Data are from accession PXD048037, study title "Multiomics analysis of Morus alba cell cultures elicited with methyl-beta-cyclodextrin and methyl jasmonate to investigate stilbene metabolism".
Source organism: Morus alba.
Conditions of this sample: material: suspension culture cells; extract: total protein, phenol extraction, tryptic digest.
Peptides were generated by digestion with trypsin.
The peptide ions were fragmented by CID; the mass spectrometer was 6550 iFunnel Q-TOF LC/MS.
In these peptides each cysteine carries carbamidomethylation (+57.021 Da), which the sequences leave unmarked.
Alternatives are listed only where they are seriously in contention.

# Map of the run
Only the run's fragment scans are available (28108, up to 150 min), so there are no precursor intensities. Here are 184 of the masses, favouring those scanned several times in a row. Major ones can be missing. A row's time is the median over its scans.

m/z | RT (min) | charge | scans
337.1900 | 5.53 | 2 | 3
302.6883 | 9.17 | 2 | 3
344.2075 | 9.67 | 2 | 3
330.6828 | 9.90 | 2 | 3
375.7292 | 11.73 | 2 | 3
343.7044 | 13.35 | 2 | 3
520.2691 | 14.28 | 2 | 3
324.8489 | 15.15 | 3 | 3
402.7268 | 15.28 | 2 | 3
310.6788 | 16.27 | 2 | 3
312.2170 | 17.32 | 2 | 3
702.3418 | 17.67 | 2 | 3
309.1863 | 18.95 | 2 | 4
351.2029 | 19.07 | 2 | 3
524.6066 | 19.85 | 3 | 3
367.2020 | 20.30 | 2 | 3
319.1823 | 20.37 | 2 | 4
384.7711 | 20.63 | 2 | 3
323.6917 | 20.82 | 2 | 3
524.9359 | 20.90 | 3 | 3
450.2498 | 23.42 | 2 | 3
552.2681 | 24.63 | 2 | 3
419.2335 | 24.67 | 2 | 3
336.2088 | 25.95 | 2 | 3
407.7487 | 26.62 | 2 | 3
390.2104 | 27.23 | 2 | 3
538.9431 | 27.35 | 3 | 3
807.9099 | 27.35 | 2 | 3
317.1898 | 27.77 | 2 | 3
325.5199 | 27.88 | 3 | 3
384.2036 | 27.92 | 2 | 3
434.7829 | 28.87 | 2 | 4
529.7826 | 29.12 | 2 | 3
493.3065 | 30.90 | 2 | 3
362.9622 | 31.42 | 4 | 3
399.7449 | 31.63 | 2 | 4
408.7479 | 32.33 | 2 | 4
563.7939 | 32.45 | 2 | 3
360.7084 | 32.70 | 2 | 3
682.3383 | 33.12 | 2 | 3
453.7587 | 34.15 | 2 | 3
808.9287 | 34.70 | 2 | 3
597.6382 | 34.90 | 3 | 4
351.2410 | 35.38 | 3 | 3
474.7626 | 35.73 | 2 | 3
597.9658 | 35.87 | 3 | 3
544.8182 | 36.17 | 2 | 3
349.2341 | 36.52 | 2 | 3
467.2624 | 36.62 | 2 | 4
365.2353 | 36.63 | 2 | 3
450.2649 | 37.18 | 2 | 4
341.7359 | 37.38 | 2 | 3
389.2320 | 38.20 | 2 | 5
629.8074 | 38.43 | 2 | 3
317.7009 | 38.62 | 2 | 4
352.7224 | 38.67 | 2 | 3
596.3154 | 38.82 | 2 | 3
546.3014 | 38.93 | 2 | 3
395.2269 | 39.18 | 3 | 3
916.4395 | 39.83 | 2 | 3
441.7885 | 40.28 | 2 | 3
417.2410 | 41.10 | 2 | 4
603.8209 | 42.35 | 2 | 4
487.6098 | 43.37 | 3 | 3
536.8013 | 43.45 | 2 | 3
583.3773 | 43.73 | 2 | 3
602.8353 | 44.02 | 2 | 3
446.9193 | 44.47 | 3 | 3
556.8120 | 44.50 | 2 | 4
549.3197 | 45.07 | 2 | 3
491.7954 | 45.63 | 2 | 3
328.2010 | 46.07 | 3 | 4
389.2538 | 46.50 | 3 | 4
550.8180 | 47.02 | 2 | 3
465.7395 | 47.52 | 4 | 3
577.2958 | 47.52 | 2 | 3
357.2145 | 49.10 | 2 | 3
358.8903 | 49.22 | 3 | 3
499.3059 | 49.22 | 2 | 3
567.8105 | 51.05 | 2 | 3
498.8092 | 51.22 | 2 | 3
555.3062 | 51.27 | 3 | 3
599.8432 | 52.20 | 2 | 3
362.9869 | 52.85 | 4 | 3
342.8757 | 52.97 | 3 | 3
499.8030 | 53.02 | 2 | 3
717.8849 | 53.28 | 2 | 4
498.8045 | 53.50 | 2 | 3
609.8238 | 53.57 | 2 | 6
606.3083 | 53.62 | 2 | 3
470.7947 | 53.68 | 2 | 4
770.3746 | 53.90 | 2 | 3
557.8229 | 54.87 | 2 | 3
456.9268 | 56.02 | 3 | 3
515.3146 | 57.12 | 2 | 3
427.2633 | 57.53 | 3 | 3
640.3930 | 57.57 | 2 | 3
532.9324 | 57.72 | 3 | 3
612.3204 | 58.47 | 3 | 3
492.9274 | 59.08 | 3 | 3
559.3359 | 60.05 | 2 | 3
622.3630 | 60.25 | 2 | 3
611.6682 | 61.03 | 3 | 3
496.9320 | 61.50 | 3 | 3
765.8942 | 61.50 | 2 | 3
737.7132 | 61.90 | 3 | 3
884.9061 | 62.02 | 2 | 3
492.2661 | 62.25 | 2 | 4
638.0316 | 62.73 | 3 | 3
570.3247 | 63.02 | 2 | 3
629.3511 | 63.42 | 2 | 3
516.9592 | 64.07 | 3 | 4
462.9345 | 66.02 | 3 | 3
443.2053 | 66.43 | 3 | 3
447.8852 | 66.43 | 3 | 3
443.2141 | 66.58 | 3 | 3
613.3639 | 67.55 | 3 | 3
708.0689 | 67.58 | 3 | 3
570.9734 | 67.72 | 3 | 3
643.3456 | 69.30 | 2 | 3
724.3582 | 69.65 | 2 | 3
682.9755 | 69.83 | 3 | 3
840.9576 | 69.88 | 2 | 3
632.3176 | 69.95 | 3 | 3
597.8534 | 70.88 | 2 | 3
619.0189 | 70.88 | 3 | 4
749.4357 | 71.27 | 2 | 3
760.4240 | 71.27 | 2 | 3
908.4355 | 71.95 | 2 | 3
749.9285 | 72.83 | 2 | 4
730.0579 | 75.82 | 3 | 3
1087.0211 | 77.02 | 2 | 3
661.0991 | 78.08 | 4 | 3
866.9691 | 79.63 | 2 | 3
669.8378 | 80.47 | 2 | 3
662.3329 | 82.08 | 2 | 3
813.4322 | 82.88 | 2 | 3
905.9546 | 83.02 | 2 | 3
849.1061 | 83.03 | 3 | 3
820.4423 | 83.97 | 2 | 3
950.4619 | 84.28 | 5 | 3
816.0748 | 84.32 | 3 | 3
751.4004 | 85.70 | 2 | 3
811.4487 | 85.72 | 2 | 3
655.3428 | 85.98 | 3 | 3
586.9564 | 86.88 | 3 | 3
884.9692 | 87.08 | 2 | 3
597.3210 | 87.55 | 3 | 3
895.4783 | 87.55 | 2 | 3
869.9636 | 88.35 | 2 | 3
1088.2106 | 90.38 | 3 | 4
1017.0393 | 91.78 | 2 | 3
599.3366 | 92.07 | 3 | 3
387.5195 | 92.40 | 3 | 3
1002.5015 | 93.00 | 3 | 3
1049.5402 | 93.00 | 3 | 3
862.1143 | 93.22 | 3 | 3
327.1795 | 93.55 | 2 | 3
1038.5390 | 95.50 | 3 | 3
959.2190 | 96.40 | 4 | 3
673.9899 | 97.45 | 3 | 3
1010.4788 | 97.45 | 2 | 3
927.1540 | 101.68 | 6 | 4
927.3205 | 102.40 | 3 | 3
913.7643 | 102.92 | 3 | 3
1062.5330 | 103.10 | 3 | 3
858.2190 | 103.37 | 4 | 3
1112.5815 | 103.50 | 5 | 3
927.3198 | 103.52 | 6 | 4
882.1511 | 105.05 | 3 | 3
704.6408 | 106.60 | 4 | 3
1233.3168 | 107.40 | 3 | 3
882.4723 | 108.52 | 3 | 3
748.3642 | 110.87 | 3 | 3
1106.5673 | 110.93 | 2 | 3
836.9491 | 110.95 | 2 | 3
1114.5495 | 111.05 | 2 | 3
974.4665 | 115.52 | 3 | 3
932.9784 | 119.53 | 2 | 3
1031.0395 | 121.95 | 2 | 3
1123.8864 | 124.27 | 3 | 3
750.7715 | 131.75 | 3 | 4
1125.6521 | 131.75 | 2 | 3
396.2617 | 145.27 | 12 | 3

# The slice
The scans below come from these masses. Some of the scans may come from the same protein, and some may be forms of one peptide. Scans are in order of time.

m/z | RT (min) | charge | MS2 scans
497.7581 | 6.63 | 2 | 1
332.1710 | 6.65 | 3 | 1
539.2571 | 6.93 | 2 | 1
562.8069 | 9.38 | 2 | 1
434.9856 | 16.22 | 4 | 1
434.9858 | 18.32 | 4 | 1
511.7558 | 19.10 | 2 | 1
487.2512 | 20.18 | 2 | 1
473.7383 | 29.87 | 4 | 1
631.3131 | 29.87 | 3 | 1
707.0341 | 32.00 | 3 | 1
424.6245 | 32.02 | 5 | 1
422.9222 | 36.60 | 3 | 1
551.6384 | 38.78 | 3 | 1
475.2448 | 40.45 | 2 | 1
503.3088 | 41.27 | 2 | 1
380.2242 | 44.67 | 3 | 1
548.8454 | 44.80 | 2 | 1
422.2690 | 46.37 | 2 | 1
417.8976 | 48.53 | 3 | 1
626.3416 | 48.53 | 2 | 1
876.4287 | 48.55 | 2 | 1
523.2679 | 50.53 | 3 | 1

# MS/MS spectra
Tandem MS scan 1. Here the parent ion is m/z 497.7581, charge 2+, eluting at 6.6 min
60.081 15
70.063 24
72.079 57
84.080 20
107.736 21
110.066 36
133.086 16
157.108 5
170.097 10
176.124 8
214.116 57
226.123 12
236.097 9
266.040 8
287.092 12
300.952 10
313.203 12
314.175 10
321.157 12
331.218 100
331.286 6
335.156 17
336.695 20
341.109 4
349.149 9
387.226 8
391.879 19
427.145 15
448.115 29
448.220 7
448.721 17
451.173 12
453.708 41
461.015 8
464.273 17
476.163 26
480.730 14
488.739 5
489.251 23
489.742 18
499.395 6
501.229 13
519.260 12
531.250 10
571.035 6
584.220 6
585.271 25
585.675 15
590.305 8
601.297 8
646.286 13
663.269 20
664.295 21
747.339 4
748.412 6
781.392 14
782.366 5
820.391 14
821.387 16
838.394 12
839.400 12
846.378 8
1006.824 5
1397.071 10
Peak identities: 331.218 -> y2 +RR, 781.392 -> y6, 214.116 -> b2 +VN, 448.220 -> b4 +YA, 664.295 -> b6 +TD, 820.391 -> b7 +R, 157.108 -> y1-H2O, 601.297 -> y5-NH3, 531.250 -> b5-H2O, 646.286 -> b6-H2O, 489.251 -> parent-NH3 2+, 349.149 -> internal NYA, 72.079 -> Imm-V
Shortlist:
- VNYATDRR 80%

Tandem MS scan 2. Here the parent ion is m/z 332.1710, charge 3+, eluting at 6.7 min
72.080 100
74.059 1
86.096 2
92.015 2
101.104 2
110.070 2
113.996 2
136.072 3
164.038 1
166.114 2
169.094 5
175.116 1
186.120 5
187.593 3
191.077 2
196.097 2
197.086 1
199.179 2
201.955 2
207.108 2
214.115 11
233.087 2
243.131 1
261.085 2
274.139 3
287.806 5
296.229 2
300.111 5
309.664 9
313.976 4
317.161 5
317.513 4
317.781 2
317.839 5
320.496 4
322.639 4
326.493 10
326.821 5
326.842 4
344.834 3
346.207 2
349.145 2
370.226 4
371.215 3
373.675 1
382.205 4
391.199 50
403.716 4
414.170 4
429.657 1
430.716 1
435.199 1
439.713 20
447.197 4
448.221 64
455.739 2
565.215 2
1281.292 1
Peak identities: 175.116 -> y1 +R, 166.114 -> y2 2+ +R, 309.664 -> y5 2+ +ATD, 391.199 -> y6 2+ +Y, 214.115 -> b2 +VN, 448.221 -> b4 +YA, 439.713 -> y7-NH3 2+, 197.086 -> b2-NH3, 186.120 -> a2, 326.493 -> parent-NH3 3+, 349.145 -> internal NYA, 72.080 -> Imm-V, 74.059 -> Imm-T, 136.072 -> Imm-Y
Shortlist:
- VNYATDRR 45%

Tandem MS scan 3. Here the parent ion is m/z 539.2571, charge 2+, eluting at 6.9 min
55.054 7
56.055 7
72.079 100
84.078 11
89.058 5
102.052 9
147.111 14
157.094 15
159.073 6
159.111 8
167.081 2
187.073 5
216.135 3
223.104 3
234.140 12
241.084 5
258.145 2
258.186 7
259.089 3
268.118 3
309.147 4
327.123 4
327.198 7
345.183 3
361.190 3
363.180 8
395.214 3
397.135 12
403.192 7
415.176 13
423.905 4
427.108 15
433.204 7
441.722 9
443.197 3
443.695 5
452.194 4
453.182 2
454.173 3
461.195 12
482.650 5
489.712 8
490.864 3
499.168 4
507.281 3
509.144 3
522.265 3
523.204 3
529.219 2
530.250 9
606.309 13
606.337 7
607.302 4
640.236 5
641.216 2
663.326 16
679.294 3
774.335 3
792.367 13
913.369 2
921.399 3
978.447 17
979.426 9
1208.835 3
Peak identities: 147.111 -> y1 +K, 234.140 -> y2 +S, 363.180 -> y3 +E, 606.309 -> y6 +GSV, 663.326 -> y7 +G, 792.367 -> y8 +E, 921.399 -> y9 +E, 978.447 -> y10 +G, 489.712 -> y10 2+, 157.094 -> b2 +VG, 415.176 -> b4 +EE, 529.219 -> b6 +GG, 216.135 -> y2-H2O, 345.183 -> y3-H2O, 452.194 -> y9-H2O 2+, 913.369 -> b10-H2O, 258.145 -> a3, 530.250 -> parent-H2O 2+, 259.089 -> internal EE, 72.079 -> Imm-V
Shortlist:
- VGEEGGSVESK 99%

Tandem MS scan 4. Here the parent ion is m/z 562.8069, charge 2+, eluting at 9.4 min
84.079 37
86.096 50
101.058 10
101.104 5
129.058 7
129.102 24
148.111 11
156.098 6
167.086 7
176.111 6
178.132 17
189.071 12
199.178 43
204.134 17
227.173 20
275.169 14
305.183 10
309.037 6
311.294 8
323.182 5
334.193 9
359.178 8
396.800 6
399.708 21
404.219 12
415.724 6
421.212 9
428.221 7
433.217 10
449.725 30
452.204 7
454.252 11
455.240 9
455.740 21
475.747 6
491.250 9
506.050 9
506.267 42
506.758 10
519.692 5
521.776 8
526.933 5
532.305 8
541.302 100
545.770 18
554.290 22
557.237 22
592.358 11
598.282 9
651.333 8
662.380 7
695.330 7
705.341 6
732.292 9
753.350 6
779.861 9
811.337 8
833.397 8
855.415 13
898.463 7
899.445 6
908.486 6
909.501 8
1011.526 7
Peak identities: 275.169 -> y2 +QK, 404.219 -> y3 +E, 421.212 -> y6 2+ +HK[+43.0058]E, 449.725 -> y7 2+ +G, 1011.526 -> y8 +L, 506.267 -> y8 2+, 227.173 -> b2 +IL, 592.358 -> b5 +GHK[+43.0058], 129.102 -> y1-H2O, 199.178 -> a2, 554.290 -> parent-NH3 2+, 86.096 -> Imm-L/I
Shortlist:
- ILGHK[+43.0058]EEQK 85%

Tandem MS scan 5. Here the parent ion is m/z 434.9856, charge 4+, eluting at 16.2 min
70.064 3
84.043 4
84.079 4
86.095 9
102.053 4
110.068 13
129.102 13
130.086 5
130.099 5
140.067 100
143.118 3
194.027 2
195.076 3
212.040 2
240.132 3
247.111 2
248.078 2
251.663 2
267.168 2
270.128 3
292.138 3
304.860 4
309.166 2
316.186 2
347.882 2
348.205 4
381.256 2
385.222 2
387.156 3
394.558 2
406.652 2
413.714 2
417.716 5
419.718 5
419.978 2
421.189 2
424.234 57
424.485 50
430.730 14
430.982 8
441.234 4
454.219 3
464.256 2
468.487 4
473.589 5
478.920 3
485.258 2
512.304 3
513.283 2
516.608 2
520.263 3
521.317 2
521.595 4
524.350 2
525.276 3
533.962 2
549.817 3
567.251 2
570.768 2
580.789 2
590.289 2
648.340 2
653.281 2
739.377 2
Peak identities: no assignments
Shortlist: no reliable match

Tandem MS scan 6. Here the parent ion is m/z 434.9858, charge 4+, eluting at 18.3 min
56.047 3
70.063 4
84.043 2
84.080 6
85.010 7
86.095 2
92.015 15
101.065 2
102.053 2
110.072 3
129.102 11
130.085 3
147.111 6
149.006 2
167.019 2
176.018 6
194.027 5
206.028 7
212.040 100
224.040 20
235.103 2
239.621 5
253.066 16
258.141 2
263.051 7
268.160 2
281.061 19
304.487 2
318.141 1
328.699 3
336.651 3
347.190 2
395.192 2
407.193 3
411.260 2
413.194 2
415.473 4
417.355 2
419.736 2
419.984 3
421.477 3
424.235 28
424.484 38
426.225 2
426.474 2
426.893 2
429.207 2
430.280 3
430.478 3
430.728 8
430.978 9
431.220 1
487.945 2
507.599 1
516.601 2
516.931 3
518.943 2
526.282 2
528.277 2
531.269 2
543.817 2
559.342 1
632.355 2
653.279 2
Peak identities: no assignments
Shortlist: unassigned

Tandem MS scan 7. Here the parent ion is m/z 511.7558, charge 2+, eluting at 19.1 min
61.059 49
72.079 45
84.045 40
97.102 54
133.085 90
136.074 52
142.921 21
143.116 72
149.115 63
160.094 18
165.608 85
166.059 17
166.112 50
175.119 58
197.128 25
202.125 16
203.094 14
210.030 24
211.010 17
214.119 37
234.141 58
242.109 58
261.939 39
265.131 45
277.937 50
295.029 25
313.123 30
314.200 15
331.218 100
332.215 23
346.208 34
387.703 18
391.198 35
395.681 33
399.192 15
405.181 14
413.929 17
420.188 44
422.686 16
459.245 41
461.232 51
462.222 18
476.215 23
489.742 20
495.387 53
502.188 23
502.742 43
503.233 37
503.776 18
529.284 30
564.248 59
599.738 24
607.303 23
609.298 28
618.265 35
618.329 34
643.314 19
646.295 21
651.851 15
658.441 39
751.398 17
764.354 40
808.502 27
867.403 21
Peak identities: 175.119 -> y1 +R, 331.218 -> y2 +R, 618.329 -> y5 +ATD, 391.198 -> y6 2+ +Y, 242.109 -> b2 +[+27.9949]-VN, 405.181 -> b3 +Y, 476.215 -> b4 +A, 529.284 -> y4-H2O, 764.354 -> y6-NH3, 214.119 -> a2, 502.742 -> parent-H2O 2+, 503.233 -> parent-NH3 2+, 72.079 -> Imm-V, 136.074 -> Imm-Y
Shortlist:
- [+27.9949]-VNYATDRR 75%

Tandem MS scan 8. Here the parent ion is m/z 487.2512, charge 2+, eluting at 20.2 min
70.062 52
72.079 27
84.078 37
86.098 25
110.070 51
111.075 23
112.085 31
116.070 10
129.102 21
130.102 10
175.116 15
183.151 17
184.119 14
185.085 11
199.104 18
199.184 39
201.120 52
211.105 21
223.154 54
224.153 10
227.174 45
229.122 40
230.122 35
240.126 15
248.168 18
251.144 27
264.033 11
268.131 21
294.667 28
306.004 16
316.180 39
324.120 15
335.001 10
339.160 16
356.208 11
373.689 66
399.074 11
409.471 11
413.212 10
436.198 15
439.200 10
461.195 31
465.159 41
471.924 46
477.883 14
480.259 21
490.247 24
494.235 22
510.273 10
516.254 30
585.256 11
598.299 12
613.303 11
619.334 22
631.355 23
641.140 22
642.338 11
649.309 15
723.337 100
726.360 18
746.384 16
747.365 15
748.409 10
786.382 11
Peak identities: 175.116 -> y1 +R, 480.259 -> y4 +AFS, 723.337 -> y6 +QD, 494.235 -> b4, 223.154 -> a2, 86.098 -> Imm-L/I, 110.070 -> Imm-H
Shortlist:
- HLQDAFSR 80%

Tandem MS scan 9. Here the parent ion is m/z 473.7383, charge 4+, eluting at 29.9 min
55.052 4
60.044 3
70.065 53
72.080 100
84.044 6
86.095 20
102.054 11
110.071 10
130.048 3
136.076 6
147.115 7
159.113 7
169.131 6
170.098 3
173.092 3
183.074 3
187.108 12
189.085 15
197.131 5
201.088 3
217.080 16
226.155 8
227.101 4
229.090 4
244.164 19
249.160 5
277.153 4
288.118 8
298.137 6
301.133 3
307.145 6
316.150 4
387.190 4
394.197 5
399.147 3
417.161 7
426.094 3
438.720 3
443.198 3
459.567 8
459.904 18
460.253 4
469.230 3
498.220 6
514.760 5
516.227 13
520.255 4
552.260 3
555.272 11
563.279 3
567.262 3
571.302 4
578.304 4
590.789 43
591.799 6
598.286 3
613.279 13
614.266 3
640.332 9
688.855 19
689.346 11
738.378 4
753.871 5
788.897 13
Peak identities: 147.115 -> y1 +K, 244.164 -> y2 +P, 738.378 -> y6, 555.272 -> y9 2+ +AYH, 590.789 -> y10 2+ +A, 394.197 -> y10 3+, 640.332 -> y11 2+ +V, 688.855 -> y12 2+ +P, 459.567 -> y12 3+, 788.897 -> y14 2+ +AQ[+0.9840], 598.286 -> y16 3+ +SE, 187.108 -> b2 +VS, 316.150 -> b3 +E, 387.190 -> b4 +A, 516.227 -> b5 +Q[+0.9840], 613.279 -> b6 +P, 226.155 -> y2-H2O, 298.137 -> b3-H2O, 498.220 -> b5-H2O, 159.113 -> a2, 469.230 -> parent-H2O 4+, 173.092 -> internal EA-CO, 183.074 -> internal EA-H2O, 189.085 -> internal SE-CO, 201.088 -> internal EA, 217.080 -> internal SE, 227.101 -> internal Q[+0.9840]P, 288.118 -> internal SEA, 417.161 -> internal SEAQ[+0.9840], 60.044 -> Imm-S, 70.065 -> Imm-P, 72.080 -> Imm-V, 84.044 -> Imm-E-H2O, 102.054 -> Imm-E, 110.071 -> Imm-H, 136.076 -> Imm-Y
Shortlist:
- VSEAQ[+0.9840]PVAAYHHVEEPK 90%
- VSEAQPVAAYHHVEEPK with an M+1 precursor 5%
A deamidated peptide is hard to tell from a heavier isotope of the unmodified one.

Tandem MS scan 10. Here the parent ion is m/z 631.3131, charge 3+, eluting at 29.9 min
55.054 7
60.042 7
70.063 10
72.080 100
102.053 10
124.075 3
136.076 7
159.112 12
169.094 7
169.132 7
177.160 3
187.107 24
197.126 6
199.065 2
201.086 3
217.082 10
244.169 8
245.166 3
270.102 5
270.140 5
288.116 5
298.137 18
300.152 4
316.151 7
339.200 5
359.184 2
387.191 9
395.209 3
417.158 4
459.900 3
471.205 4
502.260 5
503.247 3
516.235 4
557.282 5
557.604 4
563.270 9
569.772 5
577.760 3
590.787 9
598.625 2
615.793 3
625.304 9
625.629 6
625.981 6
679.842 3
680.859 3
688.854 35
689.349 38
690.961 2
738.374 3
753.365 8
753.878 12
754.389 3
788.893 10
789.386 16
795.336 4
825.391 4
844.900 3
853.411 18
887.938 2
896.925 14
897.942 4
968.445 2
The same neutral mass as scan 9, in a different charge state and at about the same time. Shared peaks include scan 9's b3, b4, b5, y2, y6, y10 2+, y12 2+ and y14 2+.
Peak identities: 244.169 -> y2 +PK, 502.260 -> y4 +EE, 738.374 -> y6 +HV, 590.787 -> y10 2+, 688.854 -> y12 2+ +PV, 753.365 -> y13 2+ +Q[+0.9840], 788.893 -> y14 2+ +A, 853.411 -> y15 2+ +E, 896.925 -> y16 2+ +S, 187.107 -> b2 +VS, 316.151 -> b3 +E, 387.191 -> b4 +A, 516.235 -> b5 +Q[+0.9840], 679.842 -> y12-H2O 2+, 844.900 -> y15-NH3 2+, 887.938 -> y16-H2O 2+, 169.094 -> b2-H2O, 298.137 -> b3-H2O, 159.112 -> a2, 625.304 -> parent-H2O 3+, 625.629 -> parent-NH3 3+, 201.086 -> internal EA, 217.082 -> internal SE, 70.063 -> Imm-P, 72.080 -> Imm-V, 136.076 -> Imm-Y
Shortlist:
- VSEAQ[+0.9840]PVAAYHHVEEPK 99%

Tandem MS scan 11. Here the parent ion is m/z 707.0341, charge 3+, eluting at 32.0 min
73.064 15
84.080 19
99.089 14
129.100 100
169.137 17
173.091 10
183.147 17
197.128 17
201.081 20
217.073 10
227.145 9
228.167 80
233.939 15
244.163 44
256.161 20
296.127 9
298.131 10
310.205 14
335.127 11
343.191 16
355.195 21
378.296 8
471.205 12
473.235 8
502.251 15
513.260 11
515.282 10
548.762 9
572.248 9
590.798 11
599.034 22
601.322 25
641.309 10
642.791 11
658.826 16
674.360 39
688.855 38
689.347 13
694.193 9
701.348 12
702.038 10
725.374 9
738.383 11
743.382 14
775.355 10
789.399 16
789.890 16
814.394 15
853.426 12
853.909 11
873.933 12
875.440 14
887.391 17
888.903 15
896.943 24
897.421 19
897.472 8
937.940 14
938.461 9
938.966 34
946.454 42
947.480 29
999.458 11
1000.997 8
Compared with scan 9, this peptide measures about 227.16 Da heavier. Recurring here: scan 9's y2, y6, y10 2+ and y12 2+. Shifted by that mass: that scan's b5 to 743.382 (b7 here).
Peak identities: 244.163 -> y2 +PK, 502.251 -> y4 +EE, 601.322 -> y5 +V, 738.383 -> y6 +H, 875.440 -> y7 +H, 590.798 -> y10 2+ +AAY, 688.855 -> y12 2+ +PV, 853.426 -> y15 2+ +EAQ[+0.9840], 896.943 -> y16 2+ +S, 946.454 -> y17 2+ +V, 228.167 -> b2 +VK, 743.382 -> b7, 873.933 -> b16 2+, 938.461 -> b17 2+ +E, 355.195 -> y3-H2O, 937.940 -> y17-NH3 2+, 725.374 -> b7-H2O, 701.348 -> parent-NH3 3+, 84.080 -> Imm-K-NH3
Shortlist:
- VKVSEAQ[+0.9840]PVAAYHHVEEPK 95%

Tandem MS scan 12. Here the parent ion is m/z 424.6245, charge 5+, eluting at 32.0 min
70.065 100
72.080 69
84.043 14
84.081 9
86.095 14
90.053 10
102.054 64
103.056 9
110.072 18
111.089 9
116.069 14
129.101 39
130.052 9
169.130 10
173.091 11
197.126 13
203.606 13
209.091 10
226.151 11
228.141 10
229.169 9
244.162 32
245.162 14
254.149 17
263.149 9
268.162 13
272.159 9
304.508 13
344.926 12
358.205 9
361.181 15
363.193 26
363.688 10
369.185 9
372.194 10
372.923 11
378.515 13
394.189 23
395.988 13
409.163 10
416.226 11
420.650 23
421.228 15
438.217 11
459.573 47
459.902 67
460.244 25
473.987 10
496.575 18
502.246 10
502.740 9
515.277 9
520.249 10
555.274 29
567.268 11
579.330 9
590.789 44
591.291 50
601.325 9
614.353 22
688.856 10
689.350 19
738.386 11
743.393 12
The same neutral mass as scan 11, at another charge and at about the same time. Recurring here: scan 11's b7, y2, y4, y5, y6, y10 2+ and y12 2+.
Peak identities: 244.162 -> y2 +PK, 502.246 -> y4 +EE, 601.325 -> y5 +V, 738.386 -> y6 +H, 438.217 -> y7 2+ +H, 555.274 -> y9 2+ +AY, 590.789 -> y10 2+ +A, 394.189 -> y10 3+, 688.856 -> y12 2+ +PV, 459.573 -> y12 3+, 272.159 -> b5 2+, 614.353 -> b6 +A, 743.393 -> b7 +Q[+0.9840], 372.194 -> b7 2+, 129.101 -> y1-H2O, 361.181 -> y6-NH3 2+, 363.193 -> b7-H2O 2+, 363.688 -> b7-NH3 2+, 197.126 -> internal PV, 70.065 -> Imm-P, 72.080 -> Imm-V, 84.043 -> Imm-E-H2O, 84.081 -> Imm-K-NH3, 102.054 -> Imm-E, 110.072 -> Imm-H, 103.056 -> Imm-E iso1, 591.291 -> y10 2+ iso1
Shortlist:
- VKVSEAQ[+0.9840]PVAAYHHVEEPK 80%
- VKVSEAQPVAAYHHVEEPK with an M+1 precursor 10%
A deamidated peptide is hard to tell from a heavier isotope of the unmodified one.

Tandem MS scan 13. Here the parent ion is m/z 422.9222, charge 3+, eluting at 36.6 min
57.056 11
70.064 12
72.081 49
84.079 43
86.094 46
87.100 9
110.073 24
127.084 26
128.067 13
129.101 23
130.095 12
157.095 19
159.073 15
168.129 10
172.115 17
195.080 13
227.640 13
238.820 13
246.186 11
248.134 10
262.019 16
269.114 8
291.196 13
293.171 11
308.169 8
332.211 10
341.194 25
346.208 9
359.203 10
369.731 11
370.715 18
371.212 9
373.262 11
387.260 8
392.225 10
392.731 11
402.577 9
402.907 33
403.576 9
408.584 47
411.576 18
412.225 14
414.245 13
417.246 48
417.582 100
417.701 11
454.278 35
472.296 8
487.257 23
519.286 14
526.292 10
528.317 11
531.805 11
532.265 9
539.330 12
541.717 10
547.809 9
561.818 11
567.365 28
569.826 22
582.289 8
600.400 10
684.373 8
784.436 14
Peak identities: 341.194 -> y3 +GHK, 454.278 -> y4 +L, 227.640 -> y4 2+, 567.365 -> y5 +I, 369.731 -> y6 2+ +K[+43.0058], 569.826 -> y10 2+, 129.101 -> y1-H2O, 417.246 -> parent-NH3 3+, 308.169 -> internal LGH, 84.079 -> Imm-K-NH3, 86.094 -> Imm-L/I, 110.073 -> Imm-H
Shortlist:
- KGLTEK[+43.0058]ILGHK 40%

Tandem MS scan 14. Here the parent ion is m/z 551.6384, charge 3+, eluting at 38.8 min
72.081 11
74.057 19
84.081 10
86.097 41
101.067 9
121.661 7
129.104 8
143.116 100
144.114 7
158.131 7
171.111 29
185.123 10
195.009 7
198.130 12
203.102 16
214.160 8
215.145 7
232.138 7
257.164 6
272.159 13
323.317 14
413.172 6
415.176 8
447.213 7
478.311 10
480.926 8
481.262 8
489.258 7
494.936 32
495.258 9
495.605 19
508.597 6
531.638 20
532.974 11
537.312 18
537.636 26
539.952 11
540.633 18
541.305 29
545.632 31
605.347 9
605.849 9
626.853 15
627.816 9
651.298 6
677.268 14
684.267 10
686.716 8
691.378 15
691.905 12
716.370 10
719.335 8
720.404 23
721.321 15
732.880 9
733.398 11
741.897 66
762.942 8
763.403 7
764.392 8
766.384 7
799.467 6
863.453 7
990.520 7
Peak identities: no assignments
Shortlist: no confident match

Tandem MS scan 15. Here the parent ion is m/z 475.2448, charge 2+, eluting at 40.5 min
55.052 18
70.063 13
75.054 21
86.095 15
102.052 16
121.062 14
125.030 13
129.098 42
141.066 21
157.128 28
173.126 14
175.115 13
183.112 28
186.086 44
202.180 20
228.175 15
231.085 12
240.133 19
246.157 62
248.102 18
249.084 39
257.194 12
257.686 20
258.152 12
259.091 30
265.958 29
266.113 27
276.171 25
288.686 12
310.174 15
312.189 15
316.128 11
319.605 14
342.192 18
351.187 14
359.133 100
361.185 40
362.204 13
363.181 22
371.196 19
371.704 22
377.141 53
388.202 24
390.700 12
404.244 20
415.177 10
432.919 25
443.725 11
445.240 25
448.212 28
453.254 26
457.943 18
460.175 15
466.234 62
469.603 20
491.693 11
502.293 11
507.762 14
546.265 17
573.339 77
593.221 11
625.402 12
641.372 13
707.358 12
Peak identities: 246.157 -> y2 +AR, 361.185 -> y3 +D, 573.339 -> y5 +VI, 466.234 -> parent-H2O 2+, 86.095 -> Imm-L/I
Shortlist:
- [+27.9949]-YGQVIDAR 90%

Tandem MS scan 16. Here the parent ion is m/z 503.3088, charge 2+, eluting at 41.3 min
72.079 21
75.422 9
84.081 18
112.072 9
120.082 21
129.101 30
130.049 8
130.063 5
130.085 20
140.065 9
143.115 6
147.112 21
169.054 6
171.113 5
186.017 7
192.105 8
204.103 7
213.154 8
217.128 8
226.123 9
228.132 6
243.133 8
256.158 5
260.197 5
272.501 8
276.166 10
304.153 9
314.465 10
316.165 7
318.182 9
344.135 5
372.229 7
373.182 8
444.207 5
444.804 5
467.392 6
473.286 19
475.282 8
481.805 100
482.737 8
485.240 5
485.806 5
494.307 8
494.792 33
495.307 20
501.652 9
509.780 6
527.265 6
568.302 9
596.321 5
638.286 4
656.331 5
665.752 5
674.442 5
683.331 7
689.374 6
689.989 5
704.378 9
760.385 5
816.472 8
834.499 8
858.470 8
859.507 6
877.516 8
Peak identities: 147.112 -> y1 +K, 260.197 -> y2 +I, 877.516 -> y7, 859.507 -> b7, 129.101 -> y1-H2O, 130.085 -> y1-NH3, 316.165 -> b3-NH3, 494.307 -> parent-H2O 2+, 494.792 -> parent-NH3 2+, 84.081 -> Imm-K-NH3, 120.082 -> Imm-F
Shortlist:
- KGFLEK[+43.0058]IK 30%
- K[+43.0058]GFLEKIK 10%
Same sequence; the site is what is uncertain.

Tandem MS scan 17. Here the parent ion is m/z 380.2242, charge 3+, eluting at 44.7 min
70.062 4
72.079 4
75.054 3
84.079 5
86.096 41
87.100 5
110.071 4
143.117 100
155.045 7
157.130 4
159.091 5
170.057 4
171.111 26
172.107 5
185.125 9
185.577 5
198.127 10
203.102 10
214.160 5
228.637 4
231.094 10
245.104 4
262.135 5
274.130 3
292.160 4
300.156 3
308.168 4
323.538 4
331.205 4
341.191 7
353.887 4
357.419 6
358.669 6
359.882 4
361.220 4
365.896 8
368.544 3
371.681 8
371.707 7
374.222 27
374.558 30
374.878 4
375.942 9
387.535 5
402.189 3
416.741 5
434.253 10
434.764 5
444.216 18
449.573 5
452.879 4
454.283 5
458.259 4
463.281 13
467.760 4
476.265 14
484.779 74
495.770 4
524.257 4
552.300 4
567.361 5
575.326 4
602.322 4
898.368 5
Peak identities: 341.191 -> y3 +GHK, 454.283 -> y4 +L, 567.361 -> y5 +I, 434.253 -> y7 2+ +EK[+43.0058], 484.779 -> y8 2+ +T, 171.111 -> b2 +GL, 361.220 -> y6-NH3 2+, 476.265 -> y8-NH3 2+, 143.117 -> a2, 374.222 -> parent-H2O 3+, 203.102 -> internal TE-CO, 231.094 -> internal TE, 308.168 -> internal LGH, 84.079 -> Imm-K-NH3, 86.096 -> Imm-L/I, 110.071 -> Imm-H, 87.100 -> Imm-L/I iso1, 374.558 -> parent-H2O 3+ iso1
Shortlist:
- GLTEK[+43.0058]ILGHK 85%

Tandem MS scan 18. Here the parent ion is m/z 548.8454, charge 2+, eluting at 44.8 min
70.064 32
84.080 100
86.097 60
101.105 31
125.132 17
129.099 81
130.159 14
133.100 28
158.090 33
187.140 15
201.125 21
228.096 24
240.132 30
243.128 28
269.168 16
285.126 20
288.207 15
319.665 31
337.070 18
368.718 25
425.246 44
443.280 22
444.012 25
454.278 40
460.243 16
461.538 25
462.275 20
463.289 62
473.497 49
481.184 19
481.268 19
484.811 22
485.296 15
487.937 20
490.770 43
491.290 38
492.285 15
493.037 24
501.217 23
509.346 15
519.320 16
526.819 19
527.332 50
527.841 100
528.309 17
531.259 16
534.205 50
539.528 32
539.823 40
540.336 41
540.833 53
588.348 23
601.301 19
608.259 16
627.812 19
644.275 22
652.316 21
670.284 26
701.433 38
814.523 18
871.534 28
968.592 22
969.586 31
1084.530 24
Peak identities: 288.207 -> y2 +LR, 588.348 -> y4 +EK[+43.0058], 701.433 -> y5 +L, 814.523 -> y6 +L, 871.534 -> y7 +G, 968.592 -> y8 +P, 509.346 -> b5, 101.105 -> a1, 540.336 -> parent-NH3 2+, 70.064 -> Imm-P, 84.080 -> Imm-K-NH3, 86.097 -> Imm-L/I, 540.833 -> parent-NH3 2+ iso1
Shortlist:
- KPGLLEK[+43.0058]LR 75%

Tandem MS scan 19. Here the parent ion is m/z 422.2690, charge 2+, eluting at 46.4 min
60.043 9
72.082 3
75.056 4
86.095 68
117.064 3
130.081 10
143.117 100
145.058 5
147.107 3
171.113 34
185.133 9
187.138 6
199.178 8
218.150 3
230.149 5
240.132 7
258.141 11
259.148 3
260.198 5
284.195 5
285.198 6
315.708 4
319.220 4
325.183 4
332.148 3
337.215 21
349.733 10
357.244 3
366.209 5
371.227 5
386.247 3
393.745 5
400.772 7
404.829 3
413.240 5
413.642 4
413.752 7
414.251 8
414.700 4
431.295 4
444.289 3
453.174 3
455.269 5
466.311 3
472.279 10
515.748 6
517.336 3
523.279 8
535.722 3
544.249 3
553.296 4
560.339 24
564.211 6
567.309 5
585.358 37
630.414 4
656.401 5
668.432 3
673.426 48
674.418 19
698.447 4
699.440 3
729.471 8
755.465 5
Peak identities: 260.198 -> y2 +IK, 431.295 -> y3 +K[+43.0058], 560.339 -> y4 +E, 673.426 -> y5 +L, 337.215 -> y5 2+, 171.113 -> b2 +GI, 284.195 -> b3 +L, 413.240 -> b4 +E, 656.401 -> y5-NH3, 567.309 -> b5-NH3, 143.117 -> a2, 413.752 -> parent-NH3 2+, 86.095 -> Imm-L/I, 414.251 -> parent-NH3 2+ iso1
Shortlist:
- GILEK[+43.0058]IK 45%
- GILEKIK[+43.0058] 40%
Same sequence; the site is what is uncertain.

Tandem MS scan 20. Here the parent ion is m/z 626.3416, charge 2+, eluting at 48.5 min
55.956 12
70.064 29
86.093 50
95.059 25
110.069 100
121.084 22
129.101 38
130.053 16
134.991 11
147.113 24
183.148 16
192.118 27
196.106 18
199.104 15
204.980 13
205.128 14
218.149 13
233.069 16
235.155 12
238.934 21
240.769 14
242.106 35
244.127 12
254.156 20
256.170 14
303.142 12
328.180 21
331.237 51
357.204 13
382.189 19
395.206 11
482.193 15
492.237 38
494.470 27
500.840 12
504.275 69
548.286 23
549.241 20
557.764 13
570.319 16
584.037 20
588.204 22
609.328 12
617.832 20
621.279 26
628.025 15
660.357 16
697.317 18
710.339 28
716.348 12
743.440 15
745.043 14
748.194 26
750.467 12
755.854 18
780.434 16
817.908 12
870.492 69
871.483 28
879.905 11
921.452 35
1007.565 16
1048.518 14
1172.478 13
Peak identities: 147.113 -> y1 +K, 218.149 -> y2 +A, 331.237 -> y3 +L, 660.357 -> y6 +VDD, 870.492 -> y8 +PI, 1007.565 -> y9 +H, 504.275 -> y9 2+, 382.189 -> b3 +MIH, 921.452 -> b8, 129.101 -> y1-H2O, 617.832 -> parent-NH3 2+, 70.064 -> Imm-P, 110.069 -> Imm-H
Shortlist:
- MIHPIVDDLAK 99%

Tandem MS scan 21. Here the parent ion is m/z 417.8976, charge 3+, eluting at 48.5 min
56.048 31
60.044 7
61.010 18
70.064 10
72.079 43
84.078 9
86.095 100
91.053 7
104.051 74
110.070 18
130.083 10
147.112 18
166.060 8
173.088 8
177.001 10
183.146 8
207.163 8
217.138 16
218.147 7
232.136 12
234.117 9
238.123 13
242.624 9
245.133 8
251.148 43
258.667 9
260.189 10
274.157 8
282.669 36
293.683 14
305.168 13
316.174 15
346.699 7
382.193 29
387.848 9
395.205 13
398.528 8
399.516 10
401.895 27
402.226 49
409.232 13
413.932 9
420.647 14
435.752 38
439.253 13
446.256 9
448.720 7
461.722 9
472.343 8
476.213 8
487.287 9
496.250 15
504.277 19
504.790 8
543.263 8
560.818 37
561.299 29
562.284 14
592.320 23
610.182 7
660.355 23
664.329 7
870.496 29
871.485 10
The same neutral mass as scan 20, at another charge and at about the same time. Shared peaks include that scan's b3, y1, y2, y6, y8 and y9 2+.
Peak identities: 147.112 -> y1 +K, 218.147 -> y2 +A, 446.256 -> y4 +DL, 660.355 -> y6 +VD, 870.496 -> y8 +PI, 435.752 -> y8 2+, 504.277 -> y9 2+ +H, 560.818 -> y10 2+ +I, 245.133 -> b2 +MI, 382.193 -> b3 +H, 592.320 -> b5 +PI, 217.138 -> a2, 251.148 -> internal IH, 70.064 -> Imm-P, 72.079 -> Imm-V, 86.095 -> Imm-L/I, 104.051 -> Imm-M, 110.070 -> Imm-H
Shortlist:
- MIHPIVDDLAK 99%

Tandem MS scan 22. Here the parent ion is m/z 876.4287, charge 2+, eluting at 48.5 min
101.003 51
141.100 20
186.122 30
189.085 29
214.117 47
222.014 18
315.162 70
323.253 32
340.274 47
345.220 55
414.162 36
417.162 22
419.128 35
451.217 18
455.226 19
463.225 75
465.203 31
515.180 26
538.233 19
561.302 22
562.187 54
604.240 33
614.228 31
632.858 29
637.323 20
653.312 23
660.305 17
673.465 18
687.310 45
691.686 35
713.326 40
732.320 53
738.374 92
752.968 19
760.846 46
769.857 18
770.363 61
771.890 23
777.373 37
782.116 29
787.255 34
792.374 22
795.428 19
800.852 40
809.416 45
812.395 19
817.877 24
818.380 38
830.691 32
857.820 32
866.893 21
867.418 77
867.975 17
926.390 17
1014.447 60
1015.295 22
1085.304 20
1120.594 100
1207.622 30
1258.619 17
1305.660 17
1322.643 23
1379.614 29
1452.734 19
Peak identities: 345.220 -> y3 +GIR, 637.323 -> y5 +EY, 738.374 -> y6 +T, 809.416 -> y7 +A, 1120.594 -> y10 +PTI, 1207.622 -> y11 +S, 1322.643 -> y12 +D, 769.857 -> y14 2+ +TD, 214.117 -> b2 +VN, 315.162 -> b3 +T, 1014.447 -> b10, 792.374 -> y7-NH3, 653.312 -> y12-NH3 2+, 760.846 -> y14-H2O 2+, 817.877 -> y15-H2O 2+, 818.380 -> y15-NH3 2+, 614.228 -> b6-H2O, 926.390 -> b9-NH3, 186.122 -> a2, 867.418 -> parent-H2O 2+
Shortlist:
- VNTDDSPTIATEYGIR 99%

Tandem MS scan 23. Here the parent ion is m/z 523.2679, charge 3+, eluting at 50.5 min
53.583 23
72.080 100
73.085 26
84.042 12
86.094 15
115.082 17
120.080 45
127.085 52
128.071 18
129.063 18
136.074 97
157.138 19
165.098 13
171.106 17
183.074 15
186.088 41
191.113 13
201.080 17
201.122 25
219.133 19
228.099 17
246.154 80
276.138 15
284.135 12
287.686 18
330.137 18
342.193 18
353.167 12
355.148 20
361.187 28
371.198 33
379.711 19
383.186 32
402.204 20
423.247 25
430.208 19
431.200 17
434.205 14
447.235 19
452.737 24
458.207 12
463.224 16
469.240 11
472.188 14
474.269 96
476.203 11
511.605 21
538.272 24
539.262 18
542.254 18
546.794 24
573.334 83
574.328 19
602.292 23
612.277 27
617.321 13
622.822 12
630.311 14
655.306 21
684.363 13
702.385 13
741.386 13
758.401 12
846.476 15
Relative to scan 15, the neutral mass is about 618.31 Da heavier. Shared peaks include that scan's y2, y3 and y5.
Peak identities: 246.154 -> y2 +AR, 361.187 -> y3 +D, 474.269 -> y4 +I, 573.334 -> y5 +V, 379.711 -> y7 2+ +GQ, 546.794 -> y9 2+ +K[+43.0058]Y, 684.363 -> y11 2+ +FQ, 434.205 -> b7 2+, 342.193 -> y6-H2O 2+, 741.386 -> y7-NH3, 371.198 -> y7-NH3 2+, 452.737 -> y8-NH3 2+, 538.272 -> y9-NH3 2+, 183.074 -> b2-H2O, 458.207 -> b4-H2O, 539.262 -> b9-NH3 2+, 186.088 -> internal GQ, 447.235 -> internal FQK[+43.0058], 72.080 -> Imm-V, 86.094 -> Imm-L/I, 120.080 -> Imm-F, 136.074 -> Imm-Y
Shortlist:
- EAFQK[+43.0058]YGQVIDAR 75%

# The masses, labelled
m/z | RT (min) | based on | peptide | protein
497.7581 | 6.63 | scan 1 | VNYATDRR (uncertain) | Glycine-rich RNA-binding protein 2 (W9RRE1), if the peptide is right
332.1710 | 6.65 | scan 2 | VNYATDRR (only a guess) | Glycine-rich RNA-binding protein 2 (W9RRE1), if the peptide is right
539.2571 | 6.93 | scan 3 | VGEEGGSVESK | Dehydrin ERD10 (W9RF95)
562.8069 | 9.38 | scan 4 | ILGHK[+43.0058]EEQK | Dehydrin ERD10 (W9RF95)
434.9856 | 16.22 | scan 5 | unknown | -
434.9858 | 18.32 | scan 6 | unknown | -
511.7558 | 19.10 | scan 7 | [+27.9949]-VNYATDRR (uncertain) | Glycine-rich RNA-binding protein 2 (W9RRE1), if the peptide is right
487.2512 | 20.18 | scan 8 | HLQDAFSR (uncertain) | Glycine-rich RNA-binding, abscisic acid-inducible protein (W9R877), if the peptide is right
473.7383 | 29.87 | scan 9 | VSEAQ[+0.9840]PVAAYHHVEEPK | Dehydrin ERD10 (W9RF95)
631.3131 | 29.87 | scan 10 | VSEAQ[+0.9840]PVAAYHHVEEPK | Dehydrin ERD10 (W9RF95)
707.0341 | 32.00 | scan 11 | VKVSEAQ[+0.9840]PVAAYHHVEEPK | Dehydrin ERD10 (W9RF95)
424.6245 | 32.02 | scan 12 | VKVSEAQ[+0.9840]PVAAYHHVEEPK (uncertain) | Dehydrin ERD10 (W9RF95)
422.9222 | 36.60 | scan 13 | KGLTEK[+43.0058]ILGHK (only a guess) | Dehydrin ERD10 (W9RF95), if the peptide is right
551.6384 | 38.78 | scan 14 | unknown | -
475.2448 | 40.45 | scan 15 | [+27.9949]-YGQVIDAR | Glycine-rich RNA-binding protein 2 (W9RRE1)
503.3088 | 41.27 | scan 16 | KGFLEK[+43.0058]IK (only a guess) | Dehydrin ERD10 (W9RF95), if the peptide is right
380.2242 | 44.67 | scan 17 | GLTEK[+43.0058]ILGHK | Dehydrin ERD10 (W9RF95)
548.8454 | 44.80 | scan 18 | KPGLLEK[+43.0058]LR (uncertain) | Dehydrin ERD10 (W9RF95), if the peptide is right
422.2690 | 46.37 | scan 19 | GILEK[+43.0058]IK (site uncertain) | Dehydrin ERD10 (W9RF95)
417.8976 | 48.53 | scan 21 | MIHPIVDDLAK | Thioredoxin M4 (W9QYV9)
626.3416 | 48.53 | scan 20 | MIHPIVDDLAK | Thioredoxin M4 (W9QYV9)
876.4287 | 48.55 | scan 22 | VNTDDSPTIATEYGIR | Thioredoxin M4 (W9QYV9)
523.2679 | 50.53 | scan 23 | EAFQK[+43.0058]YGQVIDAR (uncertain) | Glycine-rich RNA-binding protein 2 (W9RRE1), if the peptide is right

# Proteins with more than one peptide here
- Scans 3, 4, 9, 10, 11, 12, 17 and 19: 6 peptides of Dehydrin ERD10 (L484_011671, W9RF95, Morus notabilis). These scans cover residues 14-24, 68-86, 131-144 and 221-227 of its 252 residues. Scans 13, 16 and 18 may belong here too.
- Scans 20, 21 and 22: 2 peptides of Thioredoxin M4 (L484_002920, W9QYV9, Morus notabilis). These scans cover residues 117-127 and 138-153 of its 187 residues.